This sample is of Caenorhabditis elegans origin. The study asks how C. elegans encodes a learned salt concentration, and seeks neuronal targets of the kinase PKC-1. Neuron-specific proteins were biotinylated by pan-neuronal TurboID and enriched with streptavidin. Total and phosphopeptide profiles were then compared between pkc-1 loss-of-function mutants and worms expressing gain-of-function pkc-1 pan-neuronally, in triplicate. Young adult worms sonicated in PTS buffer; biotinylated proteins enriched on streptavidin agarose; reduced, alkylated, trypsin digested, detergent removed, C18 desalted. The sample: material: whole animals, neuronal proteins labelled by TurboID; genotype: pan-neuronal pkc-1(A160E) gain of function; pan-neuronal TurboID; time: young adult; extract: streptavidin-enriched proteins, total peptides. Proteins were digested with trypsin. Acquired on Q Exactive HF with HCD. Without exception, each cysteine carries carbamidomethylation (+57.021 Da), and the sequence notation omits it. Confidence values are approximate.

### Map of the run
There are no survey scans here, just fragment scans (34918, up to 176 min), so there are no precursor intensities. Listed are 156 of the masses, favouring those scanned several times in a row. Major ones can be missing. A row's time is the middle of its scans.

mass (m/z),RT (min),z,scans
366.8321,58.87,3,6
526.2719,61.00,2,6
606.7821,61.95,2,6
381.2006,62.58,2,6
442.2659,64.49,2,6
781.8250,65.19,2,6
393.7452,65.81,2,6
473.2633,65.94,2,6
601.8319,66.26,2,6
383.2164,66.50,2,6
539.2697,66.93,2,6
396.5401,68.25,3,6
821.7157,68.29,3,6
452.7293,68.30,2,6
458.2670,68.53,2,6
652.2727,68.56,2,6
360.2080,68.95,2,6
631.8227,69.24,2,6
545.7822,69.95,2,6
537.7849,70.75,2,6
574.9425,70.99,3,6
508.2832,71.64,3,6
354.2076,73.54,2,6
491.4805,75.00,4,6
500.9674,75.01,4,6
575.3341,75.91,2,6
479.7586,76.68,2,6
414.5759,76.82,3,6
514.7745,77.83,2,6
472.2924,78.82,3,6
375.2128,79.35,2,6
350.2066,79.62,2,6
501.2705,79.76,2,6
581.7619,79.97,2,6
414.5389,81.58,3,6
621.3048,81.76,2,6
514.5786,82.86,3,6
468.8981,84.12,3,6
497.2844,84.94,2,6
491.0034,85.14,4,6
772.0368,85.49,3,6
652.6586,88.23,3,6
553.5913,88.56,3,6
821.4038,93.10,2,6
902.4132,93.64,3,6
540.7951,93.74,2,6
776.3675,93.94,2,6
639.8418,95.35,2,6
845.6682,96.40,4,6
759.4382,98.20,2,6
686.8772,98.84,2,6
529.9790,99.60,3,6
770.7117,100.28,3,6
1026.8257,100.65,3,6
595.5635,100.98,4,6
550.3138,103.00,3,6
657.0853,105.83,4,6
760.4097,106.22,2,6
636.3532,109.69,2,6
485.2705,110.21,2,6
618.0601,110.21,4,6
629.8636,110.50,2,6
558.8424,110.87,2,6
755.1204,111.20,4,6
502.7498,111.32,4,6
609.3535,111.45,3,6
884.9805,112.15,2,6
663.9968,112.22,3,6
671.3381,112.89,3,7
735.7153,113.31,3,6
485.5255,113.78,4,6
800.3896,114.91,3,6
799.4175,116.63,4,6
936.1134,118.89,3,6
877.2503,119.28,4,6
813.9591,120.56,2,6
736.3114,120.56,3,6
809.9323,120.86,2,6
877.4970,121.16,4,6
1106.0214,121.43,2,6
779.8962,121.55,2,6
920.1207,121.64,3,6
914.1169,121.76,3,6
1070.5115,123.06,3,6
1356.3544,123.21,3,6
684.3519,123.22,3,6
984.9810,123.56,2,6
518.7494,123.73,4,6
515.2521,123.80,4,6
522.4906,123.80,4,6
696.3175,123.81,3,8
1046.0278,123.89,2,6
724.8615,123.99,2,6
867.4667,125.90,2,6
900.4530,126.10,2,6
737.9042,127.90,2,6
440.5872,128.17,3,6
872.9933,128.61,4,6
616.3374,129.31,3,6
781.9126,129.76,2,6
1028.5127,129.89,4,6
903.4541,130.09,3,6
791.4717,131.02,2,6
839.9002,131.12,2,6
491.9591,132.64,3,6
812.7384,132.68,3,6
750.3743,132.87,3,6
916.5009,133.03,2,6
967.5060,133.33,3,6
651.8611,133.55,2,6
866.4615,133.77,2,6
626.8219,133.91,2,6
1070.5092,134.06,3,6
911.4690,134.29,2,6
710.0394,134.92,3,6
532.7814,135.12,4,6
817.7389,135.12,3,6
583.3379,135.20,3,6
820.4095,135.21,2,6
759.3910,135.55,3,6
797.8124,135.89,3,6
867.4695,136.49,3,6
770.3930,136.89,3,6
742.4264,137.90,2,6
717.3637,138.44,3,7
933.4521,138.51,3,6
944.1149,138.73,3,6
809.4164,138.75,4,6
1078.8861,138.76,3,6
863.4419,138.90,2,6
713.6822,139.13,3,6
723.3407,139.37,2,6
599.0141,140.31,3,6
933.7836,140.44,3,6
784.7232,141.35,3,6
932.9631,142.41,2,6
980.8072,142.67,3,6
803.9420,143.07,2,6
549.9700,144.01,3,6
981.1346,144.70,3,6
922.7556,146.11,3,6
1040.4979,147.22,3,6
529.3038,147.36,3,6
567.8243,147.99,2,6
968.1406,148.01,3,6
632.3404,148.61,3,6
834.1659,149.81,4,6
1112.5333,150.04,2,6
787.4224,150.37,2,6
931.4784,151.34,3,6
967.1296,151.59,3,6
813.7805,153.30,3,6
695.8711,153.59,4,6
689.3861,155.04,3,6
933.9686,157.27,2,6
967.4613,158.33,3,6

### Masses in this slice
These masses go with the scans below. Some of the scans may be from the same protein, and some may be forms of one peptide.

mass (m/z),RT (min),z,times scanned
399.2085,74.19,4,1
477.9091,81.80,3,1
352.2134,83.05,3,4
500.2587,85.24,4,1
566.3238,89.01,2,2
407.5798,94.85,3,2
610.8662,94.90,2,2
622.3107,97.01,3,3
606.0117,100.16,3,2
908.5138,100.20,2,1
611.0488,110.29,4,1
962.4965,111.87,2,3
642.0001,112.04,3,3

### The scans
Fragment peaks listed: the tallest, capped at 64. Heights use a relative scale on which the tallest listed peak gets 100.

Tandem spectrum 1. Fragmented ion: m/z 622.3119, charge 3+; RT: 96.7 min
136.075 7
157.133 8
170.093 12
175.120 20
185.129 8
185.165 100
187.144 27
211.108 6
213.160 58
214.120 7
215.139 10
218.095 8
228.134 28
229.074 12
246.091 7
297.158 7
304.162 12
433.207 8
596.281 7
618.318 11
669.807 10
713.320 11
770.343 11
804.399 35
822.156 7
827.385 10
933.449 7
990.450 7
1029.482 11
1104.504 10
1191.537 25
Assigned peaks: 175.120 [y1 +R] | 304.162 [y2 +E] | 433.207 [y3 +E] | 618.318 [y5 +GK] | 804.399 [y6 +W] | 933.449 [y7 +E] | 990.450 [y8 +G] | 1104.504 [y9 +N] | 1191.537 [y10 +S] | 596.281 [y10^2+] | 669.807 [y11^2+ +F] | 713.320 [y12^2+ +S] | 770.343 [y13^2+ +N] | 213.160 [b2 +IV] | 185.165 [a2] | 228.134 [int LN]
Suggested sequence: IVLNSFSNGEWGKEER (99%)

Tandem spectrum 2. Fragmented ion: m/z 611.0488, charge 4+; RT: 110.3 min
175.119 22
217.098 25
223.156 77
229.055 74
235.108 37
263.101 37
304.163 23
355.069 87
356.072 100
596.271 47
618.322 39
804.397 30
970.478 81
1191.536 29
Against scan 1, the neutral mass is about 576.25 Da heavier. Shared peaks include that scan's y1, y2, y5, y6, y10 and y10^2+.
Assigned peaks: 175.119 [y1 +R] | 304.163 [y2 +E] | 618.322 [y5 +GKE] | 804.397 [y6 +W] | 1191.536 [y10] | 596.271 [y10^2+] | 263.101 [b2 +FD] | 235.108 [a2]
Suggested sequence: FDEGKIVLNSFSNGEWGKEER (90%)

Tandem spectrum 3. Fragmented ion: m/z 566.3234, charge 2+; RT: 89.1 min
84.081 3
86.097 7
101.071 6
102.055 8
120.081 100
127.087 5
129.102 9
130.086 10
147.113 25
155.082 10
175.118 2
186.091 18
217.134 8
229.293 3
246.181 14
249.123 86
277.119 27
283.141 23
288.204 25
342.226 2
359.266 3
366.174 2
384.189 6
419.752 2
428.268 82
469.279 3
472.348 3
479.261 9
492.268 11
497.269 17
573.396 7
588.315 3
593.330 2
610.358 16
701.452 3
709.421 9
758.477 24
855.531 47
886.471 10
Assigned peaks: 147.113 [y1 +K] | 246.181 [y2 +V] | 359.266 [y3 +I] | 472.348 [y4 +L] | 573.396 [y5 +T] | 701.452 [y6 +Q] | 758.477 [y7 +G] | 855.531 [y8 +P] | 428.268 [y8^2+] | 277.119 [b2 +FE] | 886.471 [b8] | 129.102 [y1-H2O] | 130.086 [y1-NH3] | 342.226 [y6-H2O^2+] | 419.752 [y8-NH3^2+] | 249.123 [a2] | 127.087 [int PG-CO] | 155.082 [int PG] | 283.141 [int PGQ] | 384.189 [int PGQT] | 497.269 [int PGQTL] | 610.358 [int PGQTLI] | 84.081 [Imm-K-NH3] | 86.097 [Imm-L/I] | 101.071 [Imm-Q] | 102.055 [Imm-E] | 120.081 [Imm-F]
Suggested sequence: FEPGQTLIVK (99%)

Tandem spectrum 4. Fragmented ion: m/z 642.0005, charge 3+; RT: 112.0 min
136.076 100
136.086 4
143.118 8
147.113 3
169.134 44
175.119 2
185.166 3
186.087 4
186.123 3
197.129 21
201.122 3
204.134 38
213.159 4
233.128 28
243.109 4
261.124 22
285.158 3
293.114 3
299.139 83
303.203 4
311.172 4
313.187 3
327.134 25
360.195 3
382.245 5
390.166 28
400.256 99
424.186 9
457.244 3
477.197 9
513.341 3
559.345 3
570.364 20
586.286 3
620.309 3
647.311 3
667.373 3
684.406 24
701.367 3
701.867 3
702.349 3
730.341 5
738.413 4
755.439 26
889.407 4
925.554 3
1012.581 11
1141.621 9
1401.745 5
Assigned peaks: 147.113 [y1 +K] | 204.134 [y2 +G] | 303.203 [y3 +V] | 400.256 [y4 +P] | 513.341 [y5 +L] | 570.364 [y6 +G] | 684.406 [y7 +N] | 755.439 [y8 +A] | 925.554 [y10 +GL] | 1012.581 [y11 +S] | 1141.621 [y12 +E] | 1401.745 [y14 +PY] | 701.367 [y14^2+] | 327.134 [b2 +YY] | 424.186 [b3 +P] | 620.309 [b5 +VP] | 186.123 [y2-H2O] | 382.245 [y4-H2O] | 667.373 [y7-NH3] | 738.413 [y8-NH3] | 299.139 [a2] | 169.134 [int PV-CO] | 186.087 [int AN] | 197.129 [int PV] | 233.128 [int YP-CO] | 243.109 [int ANG] | 261.124 [int YP] | 285.158 [int NGL] | 293.114 [int YE] | 360.195 [int YPV] | 390.166 [int PYE] | 457.244 [int YPVP] | 477.197 [int PYES] | 586.286 [int PVPYE] | 136.076 [Imm-Y] | 701.867 [y14^2+ M+1]
Suggested sequence: YYPVPYESGLANGLPVGK (99%)

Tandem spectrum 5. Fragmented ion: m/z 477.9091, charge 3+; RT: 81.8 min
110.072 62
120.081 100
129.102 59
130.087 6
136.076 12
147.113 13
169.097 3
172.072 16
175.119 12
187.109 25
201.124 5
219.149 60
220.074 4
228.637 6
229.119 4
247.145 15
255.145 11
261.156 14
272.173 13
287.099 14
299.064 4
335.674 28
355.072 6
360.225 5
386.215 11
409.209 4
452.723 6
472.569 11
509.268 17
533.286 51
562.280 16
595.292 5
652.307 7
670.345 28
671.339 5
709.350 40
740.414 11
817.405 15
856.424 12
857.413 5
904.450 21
Assigned peaks: 175.119 [y1 +R] | 272.173 [y2 +P] | 386.215 [y3 +N] | 533.286 [y4 +F] | 670.345 [y5 +H] | 335.674 [y5^2+] | 817.405 [y6 +F] | 409.209 [y6^2+] | 904.450 [y7 +S] | 452.723 [y7^2+] | 509.268 [y8^2+ +I] | 595.292 [y10^2+ +GD] | 652.307 [y11^2+ +N] | 255.145 [y2-NH3] | 172.072 [int NG] | 201.124 [int IS] | 229.119 [int DI] | 287.099 [int NGD] | 110.072 [Imm-H] | 120.081 [Imm-F]
Suggested sequence: KNGDISFHFNPR (99%)

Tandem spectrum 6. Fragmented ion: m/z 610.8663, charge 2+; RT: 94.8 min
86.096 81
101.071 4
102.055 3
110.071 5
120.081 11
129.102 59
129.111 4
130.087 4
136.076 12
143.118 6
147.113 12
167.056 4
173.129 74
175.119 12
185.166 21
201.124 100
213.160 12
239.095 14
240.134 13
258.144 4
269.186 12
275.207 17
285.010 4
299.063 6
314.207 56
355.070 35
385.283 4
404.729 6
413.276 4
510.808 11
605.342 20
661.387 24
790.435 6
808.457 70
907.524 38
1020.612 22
Assigned peaks: 147.113 [y1 +K] | 275.207 [y2 +K] | 661.387 [y6] | 808.457 [y7 +F] | 404.729 [y7^2+] | 907.524 [y8 +V] | 1020.612 [y9 +L] | 510.808 [y9^2+] | 201.124 [b2 +SL] | 314.207 [b3 +L] | 413.276 [b4 +V] | 129.102 [y1-H2O] | 130.087 [y1-NH3] | 173.129 [a2] | 385.283 [a4] | 185.166 [int LV-CO] | 213.160 [int LV] | 240.134 [int EK-H2O] | 258.144 [int EK] | 86.096 [Imm-L/I] | 102.055 [Imm-E] | 120.081 [Imm-F]
Suggested sequence: SLLVFGTVEKK (99%)

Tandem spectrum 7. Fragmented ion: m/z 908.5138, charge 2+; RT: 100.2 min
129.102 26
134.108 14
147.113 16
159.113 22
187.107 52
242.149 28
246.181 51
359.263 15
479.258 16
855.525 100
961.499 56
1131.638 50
Against scan 3, this peptide measures about 684.38 Da heavier. Recurring here: that scan's y1, y2, y3 and y8. Shifted by that mass: scan 3's b2 to 961.499 (b8 here).
Assigned peaks: 147.113 [y1 +K] | 246.181 [y2 +V] | 359.263 [y3 +I] | 855.525 [y8] | 1131.638 [y10 +FE] | 187.107 [b2 +SV] | 961.499 [b8] | 129.102 [y1-H2O] | 159.113 [a2] | 242.149 [int LQ]
Suggested sequence: SVLQEKFEPGQTLIVK (90%)

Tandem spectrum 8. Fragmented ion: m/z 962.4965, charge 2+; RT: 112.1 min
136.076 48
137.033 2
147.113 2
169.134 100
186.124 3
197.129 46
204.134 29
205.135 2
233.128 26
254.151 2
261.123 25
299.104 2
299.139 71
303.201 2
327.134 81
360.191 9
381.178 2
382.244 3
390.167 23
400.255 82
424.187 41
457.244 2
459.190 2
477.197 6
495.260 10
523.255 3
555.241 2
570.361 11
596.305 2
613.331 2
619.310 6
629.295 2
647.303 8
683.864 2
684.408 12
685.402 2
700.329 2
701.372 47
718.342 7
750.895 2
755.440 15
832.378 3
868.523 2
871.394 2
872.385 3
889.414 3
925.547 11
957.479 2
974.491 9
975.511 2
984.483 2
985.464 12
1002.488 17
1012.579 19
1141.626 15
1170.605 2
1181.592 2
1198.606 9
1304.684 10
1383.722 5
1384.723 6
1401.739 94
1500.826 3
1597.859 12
Same neutral mass as scan 4, in a different charge state and at about the same time. The peaks in common include scan 4's y6, y7, y8, y10, y11, y12, y14 and y14^2+.
Assigned peaks: 147.113 [y1 +K] | 204.134 [y2 +G] | 303.201 [y3 +V] | 400.255 [y4 +P] | 570.361 [y6 +GL] | 684.408 [y7 +N] | 755.440 [y8 +A] | 868.523 [y9 +L] | 925.547 [y10 +G] | 1012.579 [y11 +S] | 1141.626 [y12 +E] | 1304.684 [y13 +Y] | 1401.739 [y14 +P] | 701.372 [y14^2+] | 1597.859 [y16 +PV] | 327.134 [b2 +YY] | 424.187 [b3 +P] | 523.255 [b4 +V] | 186.124 [y2-H2O] | 382.244 [y4-H2O] | 1383.722 [y14-H2O] | 1384.723 [y14-NH3] | 299.139 [a2] | 495.260 [a4] | 169.134 [int PV-CO] | 197.129 [int PV] | 233.128 [int YP-CO] | 254.151 [int PVG] | 261.123 [int YP] | 360.191 [int YPV] | 390.167 [int PYE] | 457.244 [int YPVP] | 477.197 [int PYES] | 647.303 [int PYESGL] | 136.076 [Imm-Y]
Suggested sequence: YYPVPYESGLANGLPVGK (99%)

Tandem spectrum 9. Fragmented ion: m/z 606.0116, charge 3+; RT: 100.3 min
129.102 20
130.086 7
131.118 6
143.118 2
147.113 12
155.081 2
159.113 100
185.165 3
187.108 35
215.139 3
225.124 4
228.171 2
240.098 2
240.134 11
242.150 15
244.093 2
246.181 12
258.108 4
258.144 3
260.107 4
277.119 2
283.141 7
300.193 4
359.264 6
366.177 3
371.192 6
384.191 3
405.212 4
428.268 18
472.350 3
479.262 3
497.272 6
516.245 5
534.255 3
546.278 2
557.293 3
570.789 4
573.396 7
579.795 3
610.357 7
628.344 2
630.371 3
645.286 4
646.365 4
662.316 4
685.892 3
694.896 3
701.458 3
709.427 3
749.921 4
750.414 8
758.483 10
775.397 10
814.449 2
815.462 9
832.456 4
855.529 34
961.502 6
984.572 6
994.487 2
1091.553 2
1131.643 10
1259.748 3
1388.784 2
The same neutral mass as scan 7, at another charge and at about the same time. The peaks in common include that scan's b2, b8, y1, y2, y3, y8 and y10.
Assigned peaks: 147.113 [y1 +K] | 246.181 [y2 +V] | 359.264 [y3 +I] | 472.350 [y4 +L] | 573.396 [y5 +T] | 701.458 [y6 +Q] | 758.483 [y7 +G] | 855.529 [y8 +P] | 428.268 [y8^2+] | 984.572 [y9 +E] | 1131.643 [y10 +F] | 1259.748 [y11 +K] | 630.371 [y11^2+] | 1388.784 [y12 +E] | 694.896 [y12^2+] | 815.462 [y14^2+ +LQ] | 187.108 [b2 +SV] | 300.193 [b3 +L] | 557.293 [b5 +QE] | 832.456 [b7 +KF] | 961.502 [b8 +E] | 129.102 [y1-H2O] | 130.086 [y1-NH3] | 228.171 [y2-H2O] | 685.892 [y12-H2O^2+] | 749.921 [y13-H2O^2+] | 750.414 [y13-NH3^2+] | 814.449 [b7-H2O] | 159.113 [a2] | 155.081 [int PG] | 215.139 [int TL] | 240.098 [int QE-H2O] | 240.134 [int EK-H2O] | 242.150 [int LQ] | 258.108 [int QE] | 258.144 [int EK] | 277.119 [int FE] | 283.141 [int PGQ] | 371.192 [int LQE] | 384.191 [int PGQT] | 405.212 [int EKF] | 497.272 [int PGQTL] | 534.255 [int EKFE] | 610.357 [int PGQTLI]
Suggested sequence: SVLQEKFEPGQTLIVK (99%)

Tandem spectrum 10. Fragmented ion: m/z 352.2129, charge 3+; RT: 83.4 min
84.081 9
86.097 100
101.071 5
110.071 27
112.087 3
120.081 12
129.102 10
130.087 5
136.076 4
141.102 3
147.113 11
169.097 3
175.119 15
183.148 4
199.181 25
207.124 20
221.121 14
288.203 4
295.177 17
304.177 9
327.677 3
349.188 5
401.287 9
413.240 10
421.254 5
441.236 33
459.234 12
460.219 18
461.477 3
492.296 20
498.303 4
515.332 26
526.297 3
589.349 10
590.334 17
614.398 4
Assigned peaks: 175.119 [y1 +R] | 288.203 [y2 +L] | 401.287 [y3 +L] | 515.332 [y4 +N] | 614.398 [y5 +V] | 304.177 [b2 +RF] | 441.236 [b3 +H] | 221.121 [b3^2+] | 327.677 [b5^2+ +VN] | 498.303 [y4-NH3] | 413.240 [a3] | 86.097 [Imm-L/I] | 110.071 [Imm-H] | 112.087 [Imm-R-NH3] | 120.081 [Imm-F]
Suggested sequence: RFHVNLLR (99%)

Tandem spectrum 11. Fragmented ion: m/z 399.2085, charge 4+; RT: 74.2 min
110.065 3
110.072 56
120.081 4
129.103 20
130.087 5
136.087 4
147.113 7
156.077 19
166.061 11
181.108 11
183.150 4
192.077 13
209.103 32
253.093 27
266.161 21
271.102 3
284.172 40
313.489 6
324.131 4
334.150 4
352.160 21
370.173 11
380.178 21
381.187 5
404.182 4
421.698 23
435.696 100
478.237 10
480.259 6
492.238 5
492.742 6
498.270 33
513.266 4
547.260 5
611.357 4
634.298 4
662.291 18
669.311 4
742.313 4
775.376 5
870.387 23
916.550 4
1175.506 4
Assigned peaks: 147.113 [y1 +K] | 284.172 [y2 +H] | 498.270 [y4 +VD] | 611.357 [y5 +I] | 209.103 [b2 +AH] | 324.131 [b3 +D] | 870.387 [b7] | 435.696 [b7^2+] | 492.238 [b8^2+ +I] | 129.103 [y1-H2O] | 130.087 [y1-NH3] | 266.161 [y2-H2O] | 381.187 [y3-H2O] | 480.259 [y4-H2O] | 181.108 [a2] | 253.093 [int HD] | 352.160 [int VDH] | 547.260 [int DRFQ] | 110.072 [Imm-H] | 120.081 [Imm-F] | 492.742 [b8^2+ M+1]
Suggested sequence: AHDDRFQIIVDHK (99%)

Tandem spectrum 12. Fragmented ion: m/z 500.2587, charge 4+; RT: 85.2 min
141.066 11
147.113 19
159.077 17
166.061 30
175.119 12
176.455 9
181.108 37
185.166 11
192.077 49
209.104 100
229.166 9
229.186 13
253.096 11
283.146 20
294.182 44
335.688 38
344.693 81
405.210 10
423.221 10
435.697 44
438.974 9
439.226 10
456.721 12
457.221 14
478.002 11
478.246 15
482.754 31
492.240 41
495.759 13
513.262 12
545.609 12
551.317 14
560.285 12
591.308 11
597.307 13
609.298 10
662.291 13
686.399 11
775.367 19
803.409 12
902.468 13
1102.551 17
Relative to scan 11, this peptide measures about 404.20 Da heavier. Recurring here: scan 11's b2, b7^2+, b8^2+ and y1. Moved by the same mass: scan 11's y4 to 902.468 (y7 here).
Assigned peaks: 147.113 [y1 +K] | 294.182 [y2 +F] | 423.221 [y3 +E] | 551.317 [y4 +K] | 344.693 [y5^2+ +H] | 803.409 [y6 +D] | 902.468 [y7 +V] | 597.307 [y14^3+] | 209.104 [b2 +AH] | 435.697 [b7^2+] | 492.240 [b8^2+ +I] | 405.210 [y3-H2O] | 335.688 [y5-H2O^2+] | 181.108 [a2] | 495.759 [precursor-H2O^4+]
Suggested sequence: AHDDRFQIIVDHKEFK (99%)

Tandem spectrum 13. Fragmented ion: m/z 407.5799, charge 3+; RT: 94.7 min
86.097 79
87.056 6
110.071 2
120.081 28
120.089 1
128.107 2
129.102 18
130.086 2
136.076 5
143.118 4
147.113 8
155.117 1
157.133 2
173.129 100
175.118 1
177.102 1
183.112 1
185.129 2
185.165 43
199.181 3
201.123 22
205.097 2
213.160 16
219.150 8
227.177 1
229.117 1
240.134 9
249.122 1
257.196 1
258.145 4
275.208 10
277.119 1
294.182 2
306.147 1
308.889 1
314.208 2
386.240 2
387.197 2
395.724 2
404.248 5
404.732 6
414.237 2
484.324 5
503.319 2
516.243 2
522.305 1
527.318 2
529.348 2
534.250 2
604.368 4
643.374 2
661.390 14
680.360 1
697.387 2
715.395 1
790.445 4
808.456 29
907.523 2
The same neutral mass as scan 6, at another charge and at about the same time. Recurring here: scan 6's b2, b3, y1, y2, y6, y7, y7^2+ and y8.
Assigned peaks: 147.113 [y1 +K] | 275.208 [y2 +K] | 404.248 [y3 +E] | 503.319 [y4 +V] | 604.368 [y5 +T] | 661.390 [y6 +G] | 808.456 [y7 +F] | 404.732 [y7^2+] | 907.523 [y8 +V] | 201.123 [b2 +SL] | 314.208 [b3 +L] | 129.102 [y1-H2O] | 130.086 [y1-NH3] | 257.196 [y2-H2O] | 386.240 [y3-H2O] | 643.374 [y6-H2O] | 790.445 [y7-H2O] | 395.724 [y7-H2O^2+] | 183.112 [b2-H2O] | 173.129 [a2] | 177.102 [int FG-CO] | 185.165 [int LV-CO] | 199.181 [int LL-CO] | 205.097 [int FG] | 213.160 [int LV] | 227.177 [int LL] | 229.117 [int VE] | 240.134 [int EK-H2O] | 258.145 [int EK] | 306.147 [int FGT] | 86.097 [Imm-L/I] | 120.081 [Imm-F]
Suggested sequence: SLLVFGTVEKK (99%)

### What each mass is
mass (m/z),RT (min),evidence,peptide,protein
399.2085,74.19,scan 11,AHDDRFQIIVDHK,lec-1
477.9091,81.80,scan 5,KNGDISFHFNPR,lec-1
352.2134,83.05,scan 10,RFHVNLLR,lec-1
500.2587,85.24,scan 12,AHDDRFQIIVDHKEFK,lec-1
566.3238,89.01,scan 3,FEPGQTLIVK,lec-1
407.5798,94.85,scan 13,SLLVFGTVEKK,lec-1
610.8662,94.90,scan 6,SLLVFGTVEKK,lec-1
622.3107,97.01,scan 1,IVLNSFSNGEWGKEER,lec-1
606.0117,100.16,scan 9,SVLQEKFEPGQTLIVK,lec-1
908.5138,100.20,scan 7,SVLQEKFEPGQTLIVK,lec-1
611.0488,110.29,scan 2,FDEGKIVLNSFSNGEWGKEER,lec-1
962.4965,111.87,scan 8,YYPVPYESGLANGLPVGK,lec-1
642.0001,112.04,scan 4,YYPVPYESGLANGLPVGK,lec-1

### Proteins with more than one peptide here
- Scans 1, 2, 3, 4, 5, 6, 7, 8, 9, 10, 11, 12 and 13: 10 peptides of 32 kDa beta-galactoside-binding lectin (lec-1, P36573). These scans cover residues 15-30, 64-84, 101-116, 147-175 and 178-197 of its 279 residues.